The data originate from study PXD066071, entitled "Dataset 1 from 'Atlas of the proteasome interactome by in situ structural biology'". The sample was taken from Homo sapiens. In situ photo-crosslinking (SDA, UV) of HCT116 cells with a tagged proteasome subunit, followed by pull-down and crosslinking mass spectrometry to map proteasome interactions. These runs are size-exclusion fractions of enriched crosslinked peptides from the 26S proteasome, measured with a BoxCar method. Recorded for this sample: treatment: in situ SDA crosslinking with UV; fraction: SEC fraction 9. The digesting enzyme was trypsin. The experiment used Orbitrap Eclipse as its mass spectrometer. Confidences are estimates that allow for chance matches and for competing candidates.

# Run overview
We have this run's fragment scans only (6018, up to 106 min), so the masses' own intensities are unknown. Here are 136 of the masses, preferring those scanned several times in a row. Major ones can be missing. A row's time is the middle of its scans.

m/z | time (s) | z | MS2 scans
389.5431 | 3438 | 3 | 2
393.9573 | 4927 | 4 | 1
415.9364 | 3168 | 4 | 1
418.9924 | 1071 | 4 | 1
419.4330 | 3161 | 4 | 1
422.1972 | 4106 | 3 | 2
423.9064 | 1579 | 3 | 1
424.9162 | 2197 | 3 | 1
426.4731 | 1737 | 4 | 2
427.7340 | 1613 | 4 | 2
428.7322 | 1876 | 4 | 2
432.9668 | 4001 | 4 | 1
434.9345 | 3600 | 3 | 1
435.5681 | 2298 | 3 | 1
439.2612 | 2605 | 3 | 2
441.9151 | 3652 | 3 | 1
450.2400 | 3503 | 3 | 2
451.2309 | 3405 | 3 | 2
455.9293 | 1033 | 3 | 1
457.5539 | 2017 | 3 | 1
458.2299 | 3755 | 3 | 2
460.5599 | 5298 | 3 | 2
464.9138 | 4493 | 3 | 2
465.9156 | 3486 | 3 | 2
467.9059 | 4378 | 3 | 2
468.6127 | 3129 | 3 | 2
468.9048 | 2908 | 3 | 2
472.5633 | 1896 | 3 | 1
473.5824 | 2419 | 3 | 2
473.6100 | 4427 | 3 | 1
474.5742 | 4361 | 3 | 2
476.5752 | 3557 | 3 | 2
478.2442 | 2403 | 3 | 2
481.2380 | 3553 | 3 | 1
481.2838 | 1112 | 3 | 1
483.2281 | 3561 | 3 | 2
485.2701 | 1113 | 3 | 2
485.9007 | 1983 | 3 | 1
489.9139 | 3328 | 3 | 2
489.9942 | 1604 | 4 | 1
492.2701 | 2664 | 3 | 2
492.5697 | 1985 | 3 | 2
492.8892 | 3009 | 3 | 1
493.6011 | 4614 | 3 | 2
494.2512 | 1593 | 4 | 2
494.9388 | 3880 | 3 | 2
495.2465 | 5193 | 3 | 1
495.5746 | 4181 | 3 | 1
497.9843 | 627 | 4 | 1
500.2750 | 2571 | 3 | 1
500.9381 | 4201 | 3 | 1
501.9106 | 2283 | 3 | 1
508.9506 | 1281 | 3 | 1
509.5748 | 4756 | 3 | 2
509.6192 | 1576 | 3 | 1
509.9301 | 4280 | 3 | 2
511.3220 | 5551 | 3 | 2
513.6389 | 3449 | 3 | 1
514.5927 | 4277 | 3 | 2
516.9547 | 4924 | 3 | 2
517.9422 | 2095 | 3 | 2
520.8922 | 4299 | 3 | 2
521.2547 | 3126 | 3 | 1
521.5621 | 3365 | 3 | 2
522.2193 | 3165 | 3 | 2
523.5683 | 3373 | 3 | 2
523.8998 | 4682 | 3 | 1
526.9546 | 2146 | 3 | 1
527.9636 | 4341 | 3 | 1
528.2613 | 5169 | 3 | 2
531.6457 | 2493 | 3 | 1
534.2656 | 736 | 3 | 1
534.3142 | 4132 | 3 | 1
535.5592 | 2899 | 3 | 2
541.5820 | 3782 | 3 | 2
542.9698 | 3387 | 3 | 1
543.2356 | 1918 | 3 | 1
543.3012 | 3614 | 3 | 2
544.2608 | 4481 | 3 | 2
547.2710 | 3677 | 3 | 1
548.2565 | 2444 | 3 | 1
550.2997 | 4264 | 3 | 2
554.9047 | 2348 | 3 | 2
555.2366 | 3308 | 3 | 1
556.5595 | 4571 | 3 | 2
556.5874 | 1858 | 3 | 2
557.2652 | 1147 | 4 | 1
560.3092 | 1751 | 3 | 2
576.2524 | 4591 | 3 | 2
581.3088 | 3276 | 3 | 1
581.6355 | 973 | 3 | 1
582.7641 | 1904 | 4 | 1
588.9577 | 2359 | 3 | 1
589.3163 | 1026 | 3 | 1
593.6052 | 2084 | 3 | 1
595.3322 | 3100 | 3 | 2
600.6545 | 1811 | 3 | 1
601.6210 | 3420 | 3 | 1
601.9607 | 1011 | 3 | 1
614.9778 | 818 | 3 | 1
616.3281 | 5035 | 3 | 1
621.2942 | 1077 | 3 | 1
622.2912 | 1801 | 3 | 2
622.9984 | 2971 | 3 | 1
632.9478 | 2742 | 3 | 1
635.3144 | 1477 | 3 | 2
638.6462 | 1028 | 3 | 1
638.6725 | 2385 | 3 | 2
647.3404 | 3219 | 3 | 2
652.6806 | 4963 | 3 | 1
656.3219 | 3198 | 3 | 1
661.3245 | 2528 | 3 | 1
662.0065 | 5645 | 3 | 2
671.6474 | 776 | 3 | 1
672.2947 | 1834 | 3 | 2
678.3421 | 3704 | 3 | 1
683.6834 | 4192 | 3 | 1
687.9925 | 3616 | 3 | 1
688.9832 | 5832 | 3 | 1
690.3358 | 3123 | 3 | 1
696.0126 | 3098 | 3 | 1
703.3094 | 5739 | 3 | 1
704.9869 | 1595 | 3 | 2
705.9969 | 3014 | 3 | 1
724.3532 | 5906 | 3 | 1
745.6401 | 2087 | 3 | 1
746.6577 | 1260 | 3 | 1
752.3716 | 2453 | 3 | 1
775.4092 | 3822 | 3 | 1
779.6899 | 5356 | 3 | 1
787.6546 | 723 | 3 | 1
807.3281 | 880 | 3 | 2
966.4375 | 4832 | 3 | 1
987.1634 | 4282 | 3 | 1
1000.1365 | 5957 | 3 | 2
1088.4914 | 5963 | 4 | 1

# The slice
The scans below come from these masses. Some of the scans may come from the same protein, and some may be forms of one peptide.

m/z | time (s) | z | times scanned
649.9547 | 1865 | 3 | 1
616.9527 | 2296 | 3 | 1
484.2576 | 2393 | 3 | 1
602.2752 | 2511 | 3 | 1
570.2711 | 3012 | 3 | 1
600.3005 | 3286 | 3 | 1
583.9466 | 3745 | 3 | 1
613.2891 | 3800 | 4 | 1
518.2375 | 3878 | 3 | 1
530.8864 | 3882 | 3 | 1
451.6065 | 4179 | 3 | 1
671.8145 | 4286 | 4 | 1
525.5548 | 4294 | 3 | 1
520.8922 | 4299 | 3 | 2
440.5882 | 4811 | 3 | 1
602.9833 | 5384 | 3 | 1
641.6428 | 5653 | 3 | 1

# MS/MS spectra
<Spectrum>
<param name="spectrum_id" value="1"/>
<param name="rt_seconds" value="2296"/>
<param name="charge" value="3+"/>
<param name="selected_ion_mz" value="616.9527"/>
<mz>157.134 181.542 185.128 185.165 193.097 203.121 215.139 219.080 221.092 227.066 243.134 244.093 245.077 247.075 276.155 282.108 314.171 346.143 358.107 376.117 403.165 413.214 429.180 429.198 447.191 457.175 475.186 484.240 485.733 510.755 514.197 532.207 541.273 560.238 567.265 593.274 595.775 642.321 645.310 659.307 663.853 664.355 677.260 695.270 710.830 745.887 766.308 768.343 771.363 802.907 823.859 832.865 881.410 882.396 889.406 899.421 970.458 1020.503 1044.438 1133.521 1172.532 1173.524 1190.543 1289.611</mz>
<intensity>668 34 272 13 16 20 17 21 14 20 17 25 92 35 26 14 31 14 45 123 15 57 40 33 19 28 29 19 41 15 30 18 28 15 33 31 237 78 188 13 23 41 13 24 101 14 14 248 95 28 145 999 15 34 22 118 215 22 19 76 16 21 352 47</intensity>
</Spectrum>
Likeliest peptide: AIEDMVGYAQETQHEK [almost certain]
Source protein: 26S proteasome non-ATPase regulatory subunit 1 (PSMD1, Q99460)
Marked peaks: 832.865 -> y14++, 157.134 -> a2+, 1190.543 -> y10+, 185.128 -> b2+, 768.343 -> y13++, 595.775 -> y10++, 970.458 -> y8+, 645.310 -> y11++, 823.859 -> y14-H2O++, 376.117 -> int EDM, 899.421 -> y7+, 710.830 -> y12++, 771.363 -> y6+, 245.077 -> int ED, 642.321 -> y5+, 1133.521 -> y9+, 413.214 -> y3+, 1289.611 -> y11+, 358.107 -> int EDM-H2O, 485.733 -> y8++, 247.075 -> int DM, 882.396 -> y7-NH3+, 567.265 -> y9++, 429.198 -> b4+, 593.274 -> y15+++, 314.171 -> b3+, 475.186 -> int EDMV, 541.273 -> y4+, 276.155 -> y2+, 889.406 -> y15++, 1173.524 -> y10-NH3+, 219.080 -> int DM-CO, 227.066 -> int ED-H2O, 215.139 -> int IE-CO, 243.134 -> int IE, 1172.532 -> y10-H2O+, 193.097 -> int GY-CO, 881.410 -> y7-H2O+, 403.165 -> int DMVG, 560.238 -> b5+, 221.092 -> int GY, 346.143 -> int DMV, 659.307 -> b6+

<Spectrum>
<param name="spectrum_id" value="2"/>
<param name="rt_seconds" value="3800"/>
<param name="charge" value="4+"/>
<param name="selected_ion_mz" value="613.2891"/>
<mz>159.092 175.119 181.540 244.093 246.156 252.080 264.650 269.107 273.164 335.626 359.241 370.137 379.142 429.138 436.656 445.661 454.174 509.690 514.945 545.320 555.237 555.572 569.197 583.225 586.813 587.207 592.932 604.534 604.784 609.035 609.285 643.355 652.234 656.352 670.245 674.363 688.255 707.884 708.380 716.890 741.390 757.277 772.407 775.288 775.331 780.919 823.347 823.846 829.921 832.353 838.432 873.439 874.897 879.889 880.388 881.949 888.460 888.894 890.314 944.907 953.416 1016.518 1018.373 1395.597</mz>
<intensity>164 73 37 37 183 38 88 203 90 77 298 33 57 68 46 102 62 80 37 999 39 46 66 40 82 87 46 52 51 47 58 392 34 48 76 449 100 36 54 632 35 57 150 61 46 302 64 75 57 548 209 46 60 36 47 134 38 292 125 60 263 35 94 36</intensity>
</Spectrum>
Likeliest peptide: MHC[+57.0215]GTTSDQFLRDNLEWLAR [almost certain]
Source protein: 26S proteasome non-ATPase regulatory subunit 1 (PSMD1, Q99460)
Marked peaks: 545.320 -> y4+, 716.890 -> y11++, 832.353 -> b14++, 674.363 -> y5+, 643.355 -> y10++, 780.919 -> y12++, 359.241 -> y3+, 888.894 -> b15++, 953.416 -> b16++, 838.432 -> y13++, 269.107 -> b2+, 246.156 -> y2+, 159.092 -> imm. W, 772.407 -> y12-NH3++, 881.949 -> y14++, 890.314 -> b8+, 445.661 -> b8++, 688.255 -> b6+, 1018.373 -> b9+, 273.164 -> y4++, 264.650 -> y4-NH3++, 587.207 -> b5+, 586.813 -> y9++, 509.690 -> b9++, 335.626 -> b6-H2O++, 670.245 -> b6-H2O+, 823.846 -> b14-NH3++, 175.119 -> y1+, 429.138 -> b3+, 569.197 -> b5-H2O+, 823.347 -> b14-H2O++, 775.288 -> b7+, 944.907 -> b16-NH3++, 609.285 -> p-NH3++++ isotope, 829.921 -> y13-NH3++, 757.277 -> b7-H2O+, 379.142 -> b7-H2O++, 708.380 -> y11-NH3++, 656.352 -> y5-H2O+, 880.388 -> b15-NH3++, 609.035 -> p-NH3++++, 592.932 -> b15+++, 775.331 -> b13++, 436.656 -> b8-H2O++, 873.439 -> y14-NH3++, 555.572 -> b14+++ isotope, 583.225 -> b10++, 555.237 -> b14+++, 244.093 -> int DQ, 879.889 -> b15-H2O++, 707.884 -> y11-H2O++, 1016.518 -> y8+

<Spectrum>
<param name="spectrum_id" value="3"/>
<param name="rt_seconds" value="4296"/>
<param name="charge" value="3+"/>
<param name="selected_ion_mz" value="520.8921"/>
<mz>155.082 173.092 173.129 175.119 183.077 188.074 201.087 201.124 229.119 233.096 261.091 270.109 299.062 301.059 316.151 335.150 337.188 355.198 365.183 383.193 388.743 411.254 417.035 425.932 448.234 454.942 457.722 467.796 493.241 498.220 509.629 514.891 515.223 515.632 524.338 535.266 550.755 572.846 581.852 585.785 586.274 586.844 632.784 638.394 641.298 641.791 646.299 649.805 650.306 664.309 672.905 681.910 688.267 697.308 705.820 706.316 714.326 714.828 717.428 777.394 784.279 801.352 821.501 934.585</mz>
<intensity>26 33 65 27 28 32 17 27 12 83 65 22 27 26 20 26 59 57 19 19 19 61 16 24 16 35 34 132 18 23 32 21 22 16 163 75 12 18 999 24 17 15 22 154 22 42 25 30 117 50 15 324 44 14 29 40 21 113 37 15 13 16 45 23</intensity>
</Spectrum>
Likeliest peptide: MEEADALIESLC[+57.0215]R with an aluminium ion in place of three protons (+23.958 Da); the site is not settled [more likely than not]
Source protein: 26S proteasome non-ATPase regulatory subunit 1 (PSMD1, Q99460), if the peptide is right
Marked peaks: 233.096 -> a2+, 535.266 -> y4+, 261.091 -> b2+, 688.267 -> y5+, 641.791 -> y11-H2O++, 706.316 -> y12-H2O++, 457.722 -> y7++, 175.119 -> y1+, 335.150 -> y2+, 515.223 -> p-H2O+++ isotope, 514.891 -> p-H2O+++, 493.241 -> y8++, 586.274 -> y10++, 801.352 -> y6+, 448.234 -> y3+, 550.755 -> y9++

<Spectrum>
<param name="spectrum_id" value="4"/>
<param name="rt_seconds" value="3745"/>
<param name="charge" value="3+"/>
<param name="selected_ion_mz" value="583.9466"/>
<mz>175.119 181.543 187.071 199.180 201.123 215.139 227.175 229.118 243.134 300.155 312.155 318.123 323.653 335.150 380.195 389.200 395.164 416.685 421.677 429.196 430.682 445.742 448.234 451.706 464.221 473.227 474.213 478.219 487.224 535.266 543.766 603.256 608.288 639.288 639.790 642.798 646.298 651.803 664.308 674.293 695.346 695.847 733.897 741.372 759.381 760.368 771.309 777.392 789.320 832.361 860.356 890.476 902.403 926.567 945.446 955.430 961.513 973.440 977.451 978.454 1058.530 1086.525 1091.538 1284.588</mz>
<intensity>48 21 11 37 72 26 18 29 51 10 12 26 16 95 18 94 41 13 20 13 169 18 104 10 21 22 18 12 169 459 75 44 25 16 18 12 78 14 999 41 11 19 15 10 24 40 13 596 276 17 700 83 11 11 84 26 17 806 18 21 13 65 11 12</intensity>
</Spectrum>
Likeliest peptide: GRMEEADALIESLC[+57.0215]R [almost certain]
Source protein: 26S proteasome non-ATPase regulatory subunit 1 (PSMD1, Q99460)
Marked peaks: 664.308 -> y5+, 973.440 -> b9+, 860.356 -> b8+, 777.392 -> y6+, 535.266 -> y4+, 789.320 -> b7+, 430.682 -> b8++, 487.224 -> b9++, 448.234 -> y3+, 335.150 -> y2+, 389.200 -> y6++, 945.446 -> a9+, 890.476 -> y7+, 646.298 -> y5-H2O+, 543.766 -> b10++, 201.123 -> int SL, 1086.525 -> b10+, 243.134 -> int IE, 175.119 -> y1+, 603.256 -> b5+, 674.293 -> b6+, 395.164 -> b7++, 760.368 -> y6-NH3+, 199.180 -> int LI-CO, 215.139 -> int IE-CO, 955.430 -> b9-H2O+, 318.123 -> y2-NH3+, 608.288 -> b11++, 759.381 -> y6-H2O+, 421.677 -> b8-H2O++, 380.195 -> y6-H2O++, 445.742 -> y7++, 227.175 -> int LI, 474.213 -> b4+, 832.361 -> a8+, 961.513 -> y8+, 323.653 -> y5-H2O++, 651.803 -> b12++, 1058.530 -> y9-H2O+, 771.309 -> b7-H2O+, 478.219 -> b9-H2O++, 1284.588 -> b12-H2O+, 642.798 -> b12-H2O++, 187.071 -> int AD, 300.155 -> int DAL

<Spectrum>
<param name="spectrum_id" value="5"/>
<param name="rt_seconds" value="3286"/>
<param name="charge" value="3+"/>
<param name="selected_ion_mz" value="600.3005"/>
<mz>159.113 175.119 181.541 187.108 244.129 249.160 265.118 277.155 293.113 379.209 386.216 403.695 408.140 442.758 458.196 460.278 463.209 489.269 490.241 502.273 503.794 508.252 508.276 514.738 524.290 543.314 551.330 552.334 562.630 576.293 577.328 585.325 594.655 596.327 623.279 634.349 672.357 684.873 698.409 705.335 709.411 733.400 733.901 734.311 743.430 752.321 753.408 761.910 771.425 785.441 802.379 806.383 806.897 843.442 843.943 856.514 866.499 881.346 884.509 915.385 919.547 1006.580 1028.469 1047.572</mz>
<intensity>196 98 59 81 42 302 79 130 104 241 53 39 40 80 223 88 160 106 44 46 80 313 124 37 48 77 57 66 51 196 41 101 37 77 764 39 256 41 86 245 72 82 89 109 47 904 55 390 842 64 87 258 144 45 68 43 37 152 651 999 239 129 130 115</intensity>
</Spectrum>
Likeliest peptide: SVDKIEVLYEDEGFR [almost certain]
Source protein: 26S proteasome non-ATPase regulatory subunit 1 (PSMD1, Q99460)
Marked peaks: 915.385 -> y7+, 752.321 -> y6+, 771.425 -> b7+, 623.279 -> y5+, 884.509 -> b8+, 508.252 -> y4+, 249.160 -> int LY-CO, 672.357 -> b6+, 379.209 -> y3+, 458.196 -> y7++, 159.113 -> a2+, 806.897 -> y13++, 277.155 -> int LY, 1028.469 -> y8+, 1047.572 -> b9+, 734.311 -> y6-H2O+, 293.113 -> int YE, 175.119 -> y1+, 187.108 -> b2+, 442.758 -> b8++, 265.118 -> int YE-CO, 543.314 -> b5+, 753.408 -> b7-H2O+, 386.216 -> b7++, 524.290 -> b9++, 743.430 -> a7+, 490.241 -> y4-H2O+, 856.514 -> a8+, 244.129 -> int DK, 408.140 -> int YED, 866.499 -> b8-H2O+, 514.738 -> y8++

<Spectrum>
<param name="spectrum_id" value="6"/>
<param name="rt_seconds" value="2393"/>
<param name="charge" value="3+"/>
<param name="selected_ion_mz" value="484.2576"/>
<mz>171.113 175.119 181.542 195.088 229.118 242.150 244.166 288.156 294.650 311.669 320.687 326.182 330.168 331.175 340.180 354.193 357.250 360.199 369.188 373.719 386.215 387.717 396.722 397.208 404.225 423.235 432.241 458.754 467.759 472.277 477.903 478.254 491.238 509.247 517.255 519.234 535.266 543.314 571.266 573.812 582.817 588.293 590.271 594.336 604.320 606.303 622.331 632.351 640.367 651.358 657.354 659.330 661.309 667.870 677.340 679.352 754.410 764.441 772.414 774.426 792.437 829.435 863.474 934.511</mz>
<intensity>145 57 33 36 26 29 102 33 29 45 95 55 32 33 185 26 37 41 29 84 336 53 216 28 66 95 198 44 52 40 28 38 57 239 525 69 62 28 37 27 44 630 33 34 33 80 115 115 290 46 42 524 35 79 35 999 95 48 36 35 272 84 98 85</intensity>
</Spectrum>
Likeliest peptide: HGGSLGLGLAAMGT[-18.0106]AR [highly likely]
Source protein: 26S proteasome non-ATPase regulatory subunit 1 (PSMD1, Q99460)
Marked peaks: 679.352 -> b8+, 588.293 -> y6+, 517.255 -> y5+, 659.330 -> y7+, 386.215 -> y4+, 792.437 -> b9+, 509.247 -> b6+, 396.722 -> b9++, 432.241 -> b10++, 340.180 -> b8++, 171.113 -> int LG, 622.331 -> b7+, 863.474 -> b10+, 423.235 -> b10-H2O++, 754.410 -> y8-H2O+, 934.511 -> b11+, 829.435 -> y9+, 175.119 -> y1+, 491.238 -> b6-H2O+, 387.717 -> b9-H2O++, 467.759 -> b11++, 764.441 -> a9+, 651.358 -> a8+, 311.669 -> b7++, 458.754 -> b11-H2O++, 657.354 -> y15++, 478.254 -> p-H2O+++, 571.266 -> y6-NH3+, 772.414 -> y8+, 195.088 -> b2+, 774.426 -> b9-H2O+, 594.336 -> a7+, 331.175 -> b8-H2O++, 604.320 -> b7-H2O+, 330.168 -> y7++, 242.150 -> int GLA, 369.188 -> y4-NH3+, 294.650 -> y6++

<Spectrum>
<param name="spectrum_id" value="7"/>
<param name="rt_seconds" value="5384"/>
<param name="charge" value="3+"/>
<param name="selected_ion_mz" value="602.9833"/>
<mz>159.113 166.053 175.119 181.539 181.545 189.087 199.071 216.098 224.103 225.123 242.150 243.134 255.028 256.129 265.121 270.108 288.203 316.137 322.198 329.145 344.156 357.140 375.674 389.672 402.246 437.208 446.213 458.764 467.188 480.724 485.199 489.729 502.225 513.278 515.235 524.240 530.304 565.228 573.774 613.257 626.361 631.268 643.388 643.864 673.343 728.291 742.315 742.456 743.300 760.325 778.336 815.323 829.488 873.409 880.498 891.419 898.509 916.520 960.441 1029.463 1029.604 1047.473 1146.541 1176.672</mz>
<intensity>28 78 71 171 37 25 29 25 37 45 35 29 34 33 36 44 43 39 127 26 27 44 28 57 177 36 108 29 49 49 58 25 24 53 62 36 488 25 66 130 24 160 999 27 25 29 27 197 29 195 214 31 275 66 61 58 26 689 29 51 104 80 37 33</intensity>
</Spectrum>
Likeliest peptide: ESASQQFLSSVIQNLR [almost certain]
Source protein: 26S proteasome non-ATPase regulatory subunit 1 (PSMD1, Q99460)
Marked peaks: 643.388 -> y5+, 916.520 -> y8+, 530.304 -> y4+, 829.488 -> y7+, 778.336 -> b7+, 742.456 -> y6+, 760.325 -> b7-H2O+, 402.246 -> y3+, 631.268 -> b6+, 613.257 -> b6-H2O+, 322.198 -> y5++, 1029.604 -> y9+, 1047.473 -> b10-H2O+, 175.119 -> y1+, 873.409 -> b8-H2O+, 891.419 -> b8+, 485.199 -> b5-H2O+, 513.278 -> y4-NH3+, 357.140 -> b4-H2O+, 270.108 -> b3-H2O+, 288.203 -> y2+, 1146.541 -> b11-H2O+, 242.150 -> int IQ, 1176.672 -> y10+, 960.441 -> b9-H2O+, 199.071 -> b2-H2O+, 458.764 -> y8++, 643.864 -> y11-H2O++, 344.156 -> int SQQ, 898.509 -> y8-H2O+, 216.098 -> int SQ, 189.087 -> a2+, 626.361 -> y5-NH3+

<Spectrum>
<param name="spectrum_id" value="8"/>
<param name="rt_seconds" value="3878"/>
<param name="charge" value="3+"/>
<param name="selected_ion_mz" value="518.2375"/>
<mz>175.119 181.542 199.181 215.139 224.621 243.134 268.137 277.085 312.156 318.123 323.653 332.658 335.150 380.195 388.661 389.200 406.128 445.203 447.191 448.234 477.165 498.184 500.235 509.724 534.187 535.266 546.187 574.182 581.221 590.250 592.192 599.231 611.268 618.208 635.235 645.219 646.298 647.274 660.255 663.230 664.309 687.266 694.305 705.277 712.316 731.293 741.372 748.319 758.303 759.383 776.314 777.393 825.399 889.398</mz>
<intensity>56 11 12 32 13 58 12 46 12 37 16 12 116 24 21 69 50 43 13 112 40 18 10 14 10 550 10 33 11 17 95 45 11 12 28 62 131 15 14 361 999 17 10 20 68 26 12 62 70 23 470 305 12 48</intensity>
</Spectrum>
Compared with scan 4, the neutral mass is about 197.13 Da lighter. Shared peaks include that scan's y1+, y2+, y3+, y4+, y5+, y6+ and y6++. Moved by the same mass: that scan's b4+ to 277.085 (b2+ here), b5+ to 406.128 (b3+ here), b6+ to 477.165 (b4+ here), b7+ to 592.192 (b5+ here), b8+ to 663.230 (b6+ here).
Likeliest peptide: M[+15.9949]EEADALIESLC[+57.0215]R [almost certain]
Source protein: 26S proteasome non-ATPase regulatory subunit 1 (PSMD1, Q99460)
Marked peaks: 664.309 -> y5+, 535.266 -> y4+, 776.314 -> b7+, 663.230 -> b6+, 777.393 -> y6+, 646.298 -> y5-H2O+, 335.150 -> y2+, 448.234 -> y3+, 592.192 -> b5+, 758.303 -> b7-H2O+, 389.200 -> y6++, 712.316 -> b7-CH4SO+, 748.319 -> a7+, 645.219 -> b6-H2O+, 243.134 -> int IE, 175.119 -> y1+, 406.128 -> b3+, 889.398 -> b8+, 277.085 -> b2+, 599.231 -> b6-CH4SO+, 477.165 -> b4+, 318.123 -> y2-NH3+, 574.182 -> b5-H2O+, 215.139 -> int IE-CO, 635.235 -> a6+, 380.195 -> y6-H2O++, 759.383 -> y6-H2O+, 323.653 -> y5-H2O++, 224.621 -> y3++, 268.137 -> y4++, 332.658 -> y5++, 825.399 -> b8-CH4SO+

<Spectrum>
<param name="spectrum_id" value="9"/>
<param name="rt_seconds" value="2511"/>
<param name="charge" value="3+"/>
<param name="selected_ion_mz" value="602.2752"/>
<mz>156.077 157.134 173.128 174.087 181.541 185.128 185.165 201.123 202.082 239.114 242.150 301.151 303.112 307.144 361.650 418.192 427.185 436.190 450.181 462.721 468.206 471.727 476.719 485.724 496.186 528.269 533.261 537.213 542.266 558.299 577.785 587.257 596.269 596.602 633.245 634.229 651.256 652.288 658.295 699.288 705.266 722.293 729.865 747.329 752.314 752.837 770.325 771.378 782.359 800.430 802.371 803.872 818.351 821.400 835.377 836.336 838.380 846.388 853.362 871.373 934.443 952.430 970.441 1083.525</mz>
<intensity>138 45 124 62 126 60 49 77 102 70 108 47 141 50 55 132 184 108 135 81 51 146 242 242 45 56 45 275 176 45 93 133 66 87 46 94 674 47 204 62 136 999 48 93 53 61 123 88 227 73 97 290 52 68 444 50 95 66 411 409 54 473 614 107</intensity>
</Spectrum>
Likeliest peptide: NSVC[+57.0215]HTATVIANSFM[+15.9949]H [almost certain]
Source protein: 26S proteasome non-ATPase regulatory subunit 1 (PSMD1, Q99460)
Marked peaks: 722.293 -> y6+, 651.256 -> y5+, 970.441 -> b9+, 952.430 -> b9-H2O+, 835.377 -> y7+, 853.362 -> b8-H2O+, 871.373 -> b8+, 537.213 -> y4+, 485.724 -> b9++, 476.719 -> b9-H2O++, 658.295 -> y6-CH4SO+, 427.185 -> b8-H2O++, 542.266 -> b10++, 303.112 -> y2+, 156.077 -> y1+, 705.266 -> y6-NH3+, 450.181 -> y3+, 587.257 -> y5-CH4SO+, 418.192 -> y7++, 173.128 -> int TV-CO, 770.325 -> b7+, 436.190 -> b8++, 1083.525 -> b10+, 202.082 -> b2+, 802.371 -> y14++, 634.229 -> y5-NH3+, 577.785 -> b11++, 771.378 -> y7-CH4SO+, 596.602 -> p-NH3+++, 201.123 -> int TV, 239.114 -> y2-CH4SO+, 596.269 -> p-H2O+++, 174.087 -> a2+, 699.288 -> b6+, 752.837 -> y13++, 185.128 -> int IA, 361.650 -> y6++, 934.443 -> y8+, 752.314 -> b7-H2O+, 818.351 -> y7-NH3+, 301.151 -> b3+, 633.245 -> y5-H2O+, 533.261 -> b10-H2O++, 496.186 -> int NSFM[+15.9949], 157.134 -> int IA-CO

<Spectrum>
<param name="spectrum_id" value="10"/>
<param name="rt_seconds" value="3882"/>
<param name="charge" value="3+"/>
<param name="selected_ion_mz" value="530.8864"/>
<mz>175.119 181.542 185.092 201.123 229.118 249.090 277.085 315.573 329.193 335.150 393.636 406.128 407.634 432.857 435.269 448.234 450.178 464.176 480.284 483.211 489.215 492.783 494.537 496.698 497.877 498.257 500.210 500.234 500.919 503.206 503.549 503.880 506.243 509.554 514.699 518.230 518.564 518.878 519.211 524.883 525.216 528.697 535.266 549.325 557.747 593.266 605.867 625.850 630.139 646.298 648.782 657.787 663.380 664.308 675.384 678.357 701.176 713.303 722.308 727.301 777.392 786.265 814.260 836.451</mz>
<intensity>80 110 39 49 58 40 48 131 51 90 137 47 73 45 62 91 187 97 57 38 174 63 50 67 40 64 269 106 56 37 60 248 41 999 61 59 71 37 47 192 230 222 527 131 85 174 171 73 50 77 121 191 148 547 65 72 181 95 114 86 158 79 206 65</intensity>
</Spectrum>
Relative to scan 8, this peptide measures about 37.95 Da heavier. The peaks in common include that scan's b2+, b3+, y1+, y2+, y3+, y4+, y5+ and y6+. Moved by the same mass: scan 8's b5+ to 630.139, b6+ to 701.176, b7+ to 814.260.
Likeliest peptide: M[+15.9949]EEADALIESLC[+57.0215]R + a calcium ion in place of two protons (+37.947 Da) (site open) [highly likely]
Source protein: 26S proteasome non-ATPase regulatory subunit 1 (PSMD1, Q99460)
Marked peaks: 509.554 -> p-CH4SO+++, 664.308 -> y5+, 535.266 -> y4+, 525.216 -> p-NH3+++, 814.260 -> b7+, 524.883 -> p-H2O+++, 657.787 -> y11++, 701.176 -> b6+, 593.266 -> y10++, 777.392 -> y6+, 648.782 -> y11-H2O++, 722.308 -> y12++, 713.303 -> y12-H2O++, 448.234 -> y3+, 335.150 -> y2+, 557.747 -> y9++, 175.119 -> y1+, 786.265 -> a7+, 646.298 -> y5-H2O+, 630.139 -> b5+, 201.123 -> int SL, 277.085 -> b2+, 406.128 -> b3+, 249.090 -> a2+

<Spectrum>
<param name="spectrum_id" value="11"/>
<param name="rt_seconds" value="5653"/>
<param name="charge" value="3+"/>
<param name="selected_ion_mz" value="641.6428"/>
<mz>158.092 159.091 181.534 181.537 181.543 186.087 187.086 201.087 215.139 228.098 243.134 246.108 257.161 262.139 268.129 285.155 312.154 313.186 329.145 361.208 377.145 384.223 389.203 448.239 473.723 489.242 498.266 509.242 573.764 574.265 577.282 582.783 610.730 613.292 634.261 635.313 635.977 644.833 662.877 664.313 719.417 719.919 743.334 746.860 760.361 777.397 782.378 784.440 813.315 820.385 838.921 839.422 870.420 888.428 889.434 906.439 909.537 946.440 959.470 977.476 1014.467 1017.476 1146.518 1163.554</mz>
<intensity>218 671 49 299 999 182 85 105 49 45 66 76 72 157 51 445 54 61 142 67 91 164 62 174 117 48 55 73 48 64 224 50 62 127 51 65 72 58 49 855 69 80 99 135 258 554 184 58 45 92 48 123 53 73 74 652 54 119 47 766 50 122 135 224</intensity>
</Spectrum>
Likeliest peptide: NAVVNDFWAEISESVDK [almost certain]
Source protein: 26S proteasome non-ATPase regulatory subunit 1 (PSMD1, Q99460)
Marked peaks: 664.313 -> y6+, 977.476 -> y9+, 159.091 -> imm. W, 906.439 -> y8+, 777.397 -> y7+, 285.155 -> b3+, 760.361 -> b7+, 577.282 -> y5+, 1163.554 -> y10+, 158.092 -> a2+, 186.087 -> b2+, 448.239 -> y4+, 384.223 -> b4+, 262.139 -> y2+, 329.145 -> int VND, 1146.518 -> b10+, 613.292 -> b6+, 1017.476 -> b9+, 946.440 -> b8+, 201.087 -> int AE, 743.334 -> b7-NH3+, 377.145 -> int NDF, 889.434 -> y8-H2O+ isotope, 888.428 -> y8-H2O+, 257.161 -> a3+, 361.208 -> y3+, 243.134 -> int EI, 574.265 -> y10-NH3++ isotope, 389.203 -> y7++, 313.186 -> int VVN, 498.266 -> b5+, 268.129 -> b3-NH3+, 215.139 -> int EI-CO, 489.242 -> y9++, 573.764 -> y10-NH3++, 959.470 -> y9-H2O+

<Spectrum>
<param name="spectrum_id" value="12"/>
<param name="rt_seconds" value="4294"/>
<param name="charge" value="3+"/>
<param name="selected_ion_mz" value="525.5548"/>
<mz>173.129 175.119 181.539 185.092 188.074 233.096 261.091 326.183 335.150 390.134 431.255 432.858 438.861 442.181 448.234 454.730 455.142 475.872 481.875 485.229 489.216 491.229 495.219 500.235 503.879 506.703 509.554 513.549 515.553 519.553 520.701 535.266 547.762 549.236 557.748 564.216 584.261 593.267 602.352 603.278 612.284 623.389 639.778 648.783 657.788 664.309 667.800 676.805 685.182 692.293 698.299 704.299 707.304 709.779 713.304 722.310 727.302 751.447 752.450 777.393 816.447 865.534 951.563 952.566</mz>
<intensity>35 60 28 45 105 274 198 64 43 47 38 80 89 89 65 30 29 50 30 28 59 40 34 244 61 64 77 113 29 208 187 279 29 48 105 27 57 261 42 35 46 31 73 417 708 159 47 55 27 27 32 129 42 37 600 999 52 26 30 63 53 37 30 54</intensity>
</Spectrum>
Compared with scan 10, this peptide measures about 15.99 Da lighter. Recurring here: that scan's y3+, y4+, y5+, y6+, y9++, y10++, y11++ and y12++. Shifted by that mass: that scan's b2+ to 261.091, b3+ to 390.134, b6+ to 685.182.
Likeliest peptide: MEEADALIESLC[+57.0215]R + a calcium ion in place of two protons (+37.947 Da) (site open) [highly likely]
Source protein: 26S proteasome non-ATPase regulatory subunit 1 (PSMD1, Q99460)
Marked peaks: 722.310 -> y12++, 657.788 -> y11++, 713.304 -> y12-H2O++, 648.783 -> y11-H2O++, 535.266 -> y4+, 233.096 -> a2+, 593.267 -> y10++, 519.553 -> p-H2O+++, 261.091 -> b2+, 664.309 -> y5+, 557.748 -> y9++, 438.861 -> y11+++, 448.234 -> y3+, 777.393 -> y6+, 175.119 -> y1+, 584.261 -> y10-H2O++, 549.236 -> y9-NH3++, 390.134 -> b3+, 335.150 -> y2+, 481.875 -> y12+++, 685.182 -> b6+

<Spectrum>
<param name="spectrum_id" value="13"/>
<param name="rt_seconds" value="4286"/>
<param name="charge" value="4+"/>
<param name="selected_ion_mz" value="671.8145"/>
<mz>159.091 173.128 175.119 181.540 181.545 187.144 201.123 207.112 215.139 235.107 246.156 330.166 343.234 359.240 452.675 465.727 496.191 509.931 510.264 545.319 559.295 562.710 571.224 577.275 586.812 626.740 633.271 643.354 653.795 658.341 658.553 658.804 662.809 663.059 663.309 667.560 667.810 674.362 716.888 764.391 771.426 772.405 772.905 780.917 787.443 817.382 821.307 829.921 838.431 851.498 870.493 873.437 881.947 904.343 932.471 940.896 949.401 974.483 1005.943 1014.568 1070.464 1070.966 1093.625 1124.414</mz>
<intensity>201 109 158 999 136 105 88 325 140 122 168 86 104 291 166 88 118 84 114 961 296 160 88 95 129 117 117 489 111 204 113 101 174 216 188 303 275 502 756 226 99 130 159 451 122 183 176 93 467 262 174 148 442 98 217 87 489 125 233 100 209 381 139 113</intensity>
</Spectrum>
Against scan 2, this peptide measures about 234.10 Da heavier. Recurring here: scan 2's y4+, y5+, y9++, y10++, y11++, y12++, y13++ and y14++. Shifted by that mass, divided by the ion's charge: scan 2's b5+ to 821.307 (b7+ here), b8+ to 1124.414 (b10+ here), b8++ to 562.710 (b10++ here), b9++ to 626.740 (b11++ here), b14++ to 949.401 (b16++ here).
Likeliest peptide: SFMHC[+57.0215]GTTSDQFLRDNLEWLAR [almost certain]
Source protein: 26S proteasome non-ATPase regulatory subunit 1 (PSMD1, Q99460)
Marked peaks: 545.319 -> y4+, 716.888 -> y11++, 674.362 -> y5+, 643.354 -> y10++, 949.401 -> b16++, 838.431 -> y13++, 780.917 -> y12++, 881.947 -> y14++, 1070.966 -> b18++ isotope, 207.112 -> a2+, 667.560 -> p-NH3++++, 559.295 -> y13+++, 359.240 -> y3+, 667.810 -> p-NH3++++ isotope, 1005.943 -> b17++, 932.471 -> y15++, 1070.464 -> b18++, 159.091 -> imm. W, 817.382 -> y20+++, 821.307 -> b7+, 246.156 -> y2+, 452.675 -> b8-H2O++, 562.710 -> b10++, 772.905 -> y12-NH3++ isotope, 175.119 -> y1+, 873.437 -> y14-NH3++, 772.405 -> y12-NH3++, 586.812 -> y9++, 974.483 -> y16-NH3++, 235.107 -> b2+, 787.443 -> y6+, 496.191 -> b9-H2O++, 633.271 -> b16+++, 626.740 -> b11++, 1124.414 -> b10+, 904.343 -> b8-H2O+, 829.921 -> y13-NH3++, 940.896 -> b16-NH3++

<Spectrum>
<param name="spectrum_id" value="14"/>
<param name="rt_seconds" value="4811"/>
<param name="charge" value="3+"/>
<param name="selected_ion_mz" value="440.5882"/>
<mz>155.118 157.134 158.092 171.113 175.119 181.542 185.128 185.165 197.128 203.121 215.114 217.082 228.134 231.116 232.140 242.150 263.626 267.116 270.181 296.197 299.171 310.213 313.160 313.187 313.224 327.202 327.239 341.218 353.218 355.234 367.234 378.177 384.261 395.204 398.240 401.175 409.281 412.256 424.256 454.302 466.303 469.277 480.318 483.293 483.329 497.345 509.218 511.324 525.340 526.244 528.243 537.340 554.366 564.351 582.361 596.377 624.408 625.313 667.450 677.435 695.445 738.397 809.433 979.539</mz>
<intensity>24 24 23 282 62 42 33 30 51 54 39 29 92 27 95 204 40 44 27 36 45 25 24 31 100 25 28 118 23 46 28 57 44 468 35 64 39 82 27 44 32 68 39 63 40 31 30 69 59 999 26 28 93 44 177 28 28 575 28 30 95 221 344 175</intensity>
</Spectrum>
Likeliest peptide: GLAVGIALVMYGR [almost certain]
Source protein: 26S proteasome non-ATPase regulatory subunit 1 (PSMD1, Q99460)
Marked peaks: 526.244 -> y4+, 625.313 -> y5+, 395.204 -> y3+, 809.433 -> y7+, 171.113 -> b2+, 738.397 -> y6+, 242.150 -> b3+, 582.361 -> b7+, 979.539 -> y9+, 341.218 -> b4+, 313.224 -> a4+, 695.445 -> b8+, 232.140 -> y2+, 554.366 -> a7+, 228.134 -> int AVG, 511.324 -> b6+, 175.119 -> y1+, 378.177 -> y3-NH3+, 203.121 -> int VM-CO, 355.234 -> int GIAL, 564.351 -> b7-H2O+, 263.626 -> y4++, 483.329 -> a6+, 215.114 -> y2-NH3+, 398.240 -> b5+, 185.128 -> int LA, 677.435 -> b8-H2O+, 509.218 -> y4-NH3+, 667.450 -> a8+, 270.181 -> int VGI, 231.116 -> int VM, 313.160 -> y5++, 157.134 -> int LA-CO, 158.092 -> y1-NH3+

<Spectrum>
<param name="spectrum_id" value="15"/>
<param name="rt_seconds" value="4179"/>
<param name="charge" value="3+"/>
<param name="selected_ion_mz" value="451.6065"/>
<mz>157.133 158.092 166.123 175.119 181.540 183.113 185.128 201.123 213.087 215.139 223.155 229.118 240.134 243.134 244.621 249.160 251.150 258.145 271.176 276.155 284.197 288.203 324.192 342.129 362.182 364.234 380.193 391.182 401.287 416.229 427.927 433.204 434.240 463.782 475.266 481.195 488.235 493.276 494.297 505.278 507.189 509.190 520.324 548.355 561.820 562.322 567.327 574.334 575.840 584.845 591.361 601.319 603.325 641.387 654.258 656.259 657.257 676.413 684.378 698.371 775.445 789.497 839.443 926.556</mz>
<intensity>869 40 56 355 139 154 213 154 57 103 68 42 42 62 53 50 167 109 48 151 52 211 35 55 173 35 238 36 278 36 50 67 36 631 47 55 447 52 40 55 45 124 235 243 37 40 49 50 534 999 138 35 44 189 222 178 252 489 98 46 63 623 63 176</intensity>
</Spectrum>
Likeliest peptide: AIELHLQFLIR [almost certain]
Source protein: 26S proteasome non-ATPase regulatory subunit 1 (PSMD1, Q99460)
Marked peaks: 584.845 -> y9++, 157.133 -> a2+, 463.782 -> y7++, 789.497 -> y6+, 575.840 -> y9-H2O++, 676.413 -> y5+, 175.119 -> y1+, 401.287 -> y3+, 548.355 -> y4+, 380.193 -> int ELH, 520.324 -> y8++, 185.128 -> b2+, 288.203 -> y2+, 641.387 -> y10++, 926.556 -> y7+, 362.182 -> int ELH-H2O, 251.150 -> int LH, 215.139 -> int IE-CO, 223.155 -> int LH-CO, 243.134 -> int IE, 493.276 -> int IELH, 427.927 -> y10+++, 271.176 -> y2-NH3+, 158.092 -> y1-NH3+, 364.234 -> int LHL

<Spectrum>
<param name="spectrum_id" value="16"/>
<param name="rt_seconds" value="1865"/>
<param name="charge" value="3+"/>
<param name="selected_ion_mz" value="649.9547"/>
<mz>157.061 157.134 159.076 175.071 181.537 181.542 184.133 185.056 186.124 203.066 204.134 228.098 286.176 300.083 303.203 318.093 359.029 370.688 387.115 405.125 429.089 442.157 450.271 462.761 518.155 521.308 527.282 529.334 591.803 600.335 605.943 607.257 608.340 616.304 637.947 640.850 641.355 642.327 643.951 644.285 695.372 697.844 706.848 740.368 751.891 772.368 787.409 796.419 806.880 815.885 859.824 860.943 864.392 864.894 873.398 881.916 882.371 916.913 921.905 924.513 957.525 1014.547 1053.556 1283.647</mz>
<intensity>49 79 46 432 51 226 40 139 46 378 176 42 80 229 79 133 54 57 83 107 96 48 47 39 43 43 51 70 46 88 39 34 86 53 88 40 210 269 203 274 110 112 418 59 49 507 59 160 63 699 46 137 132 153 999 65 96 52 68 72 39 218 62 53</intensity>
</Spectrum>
Likeliest peptide: DSDSMETEEKTSSAFVGK [almost certain]
Source protein: 26S proteasome non-ATPase regulatory subunit 1 (PSMD1, Q99460)
Marked peaks: 873.398 -> y16++, 815.885 -> y15++, 772.368 -> y14++, 175.071 -> a2+, 706.848 -> y13++, 203.066 -> b2+, 644.285 -> p-H2O+++ isotope, 642.327 -> y12++, 300.083 -> b3-H2O+, 643.951 -> p-H2O+++, 204.134 -> y2+, 796.419 -> y8+, 864.894 -> y16-H2O++ isotope, 185.056 -> b2-H2O+, 318.093 -> b3+, 864.392 -> y16-H2O++, 697.844 -> y13-H2O++, 695.372 -> y7+, 405.125 -> b4+, 608.340 -> y6+, 387.115 -> b4-H2O+, 286.176 -> y3-NH3+, 303.203 -> y3+, 924.513 -> y9+, 806.880 -> y15-H2O++, 1053.556 -> y10+, 1283.647 -> y12+, 916.913 -> y17++, 527.282 -> y10++, 450.271 -> y4+, 591.803 -> y11++, 186.124 -> y2-H2O+, 159.076 -> int SA, 521.308 -> y5+, 518.155 -> b5-H2O+, 462.761 -> y9++

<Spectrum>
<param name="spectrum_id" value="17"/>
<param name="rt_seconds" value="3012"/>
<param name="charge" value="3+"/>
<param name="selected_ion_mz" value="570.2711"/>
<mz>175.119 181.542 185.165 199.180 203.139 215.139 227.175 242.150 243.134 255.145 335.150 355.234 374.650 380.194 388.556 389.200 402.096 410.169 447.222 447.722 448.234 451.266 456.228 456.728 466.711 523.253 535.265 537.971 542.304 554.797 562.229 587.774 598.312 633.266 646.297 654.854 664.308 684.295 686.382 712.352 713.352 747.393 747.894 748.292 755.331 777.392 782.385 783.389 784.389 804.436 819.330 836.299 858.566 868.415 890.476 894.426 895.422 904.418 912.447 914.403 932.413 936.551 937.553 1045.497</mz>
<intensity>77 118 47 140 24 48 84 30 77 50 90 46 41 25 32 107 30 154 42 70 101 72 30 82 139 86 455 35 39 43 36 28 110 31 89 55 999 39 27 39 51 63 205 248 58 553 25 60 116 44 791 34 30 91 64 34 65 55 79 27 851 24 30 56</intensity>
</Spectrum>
Compared with scan 8, the neutral mass is about 156.10 Da heavier. Shared peaks include scan 8's y1+, y2+, y3+, y4+, y5+, y6+ and y6++. Moved by the same mass: that scan's b3+ to 562.229 (b4+ here), b4+ to 633.266 (b5+ here), b5+ to 748.292 (b6+ here), b6+ to 819.330 (b7+ here), b7+ to 932.413 (b8+ here).
Likeliest peptide: RM[+15.9949]EEADALIESLC[+57.0215]R [almost certain]
Source protein: 26S proteasome non-ATPase regulatory subunit 1 (PSMD1, Q99460)
Marked peaks: 664.308 -> y5+, 932.413 -> b8+, 819.330 -> b7+, 777.392 -> y6+, 535.265 -> y4+, 748.292 -> b6+, 410.169 -> b7++, 199.180 -> int LI-CO, 466.711 -> b8++, 389.200 -> y6++, 448.234 -> y3+, 868.415 -> b8-CH4SO+, 335.150 -> y2+, 646.297 -> y5-H2O+, 523.253 -> b9++, 227.175 -> int LI, 243.134 -> int IE, 175.119 -> y1+, 890.476 -> y7+, 755.331 -> b7-CH4SO+, 1045.497 -> b9+, 904.418 -> a8+, 215.139 -> int IE-CO, 374.650 -> b6++, 684.295 -> b6-CH4SO+, 562.229 -> b4+, 633.266 -> b5+, 587.774 -> b10++, 914.403 -> b8-H2O+, 380.194 -> y6-H2O++

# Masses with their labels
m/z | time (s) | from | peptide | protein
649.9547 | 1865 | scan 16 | DSDSMETEEKTSSAFVGK | PSMD1
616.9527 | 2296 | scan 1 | AIEDMVGYAQETQHEK | PSMD1
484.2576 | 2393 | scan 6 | HGGSLGLGLAAMGT[-18.0106]AR | PSMD1
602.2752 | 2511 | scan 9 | NSVC[+57.0215]HTATVIANSFM[+15.9949]H | PSMD1
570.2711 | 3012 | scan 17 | RM[+15.9949]EEADALIESLC[+57.0215]R | PSMD1
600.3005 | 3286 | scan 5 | SVDKIEVLYEDEGFR | PSMD1
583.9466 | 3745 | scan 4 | GRMEEADALIESLC[+57.0215]R | PSMD1
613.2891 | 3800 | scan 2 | MHC[+57.0215]GTTSDQFLRDNLEWLAR | PSMD1
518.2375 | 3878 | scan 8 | M[+15.9949]EEADALIESLC[+57.0215]R | PSMD1
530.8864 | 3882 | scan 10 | M[+15.9949]EEADALIESLC[+57.0215]R, carrying a calcium ion in place of two protons (+37.947 Da) at an undetermined site | PSMD1
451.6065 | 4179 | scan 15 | AIELHLQFLIR | PSMD1
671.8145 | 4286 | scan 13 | SFMHC[+57.0215]GTTSDQFLRDNLEWLAR | PSMD1
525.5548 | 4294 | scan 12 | MEEADALIESLC[+57.0215]R with a calcium ion in place of two protons (+37.947 Da) (unlocalised) | PSMD1
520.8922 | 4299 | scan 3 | MEEADALIESLC[+57.0215]R, carrying an aluminium ion in place of three protons (+23.958 Da) at an undetermined site (uncertain) | PSMD1, if the peptide is right
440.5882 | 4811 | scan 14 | GLAVGIALVMYGR | PSMD1
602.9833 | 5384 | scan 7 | ESASQQFLSSVIQNLR | PSMD1
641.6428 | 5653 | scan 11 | NAVVNDFWAEISESVDK | PSMD1

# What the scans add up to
- Scans 1, 2, 4, 5, 6, 7, 8, 9, 10, 11, 12, 13, 14, 15, 16 and 17: 14 peptides of 26S proteasome non-ATPase regulatory subunit 1 (PSMD1, Q99460). These scans cover residues 28-55, 254-269, 293-310, 334-344, 362-395, 475-490, 528-543 and 547-572 of its 953 residues. Scan 3 may belong here too.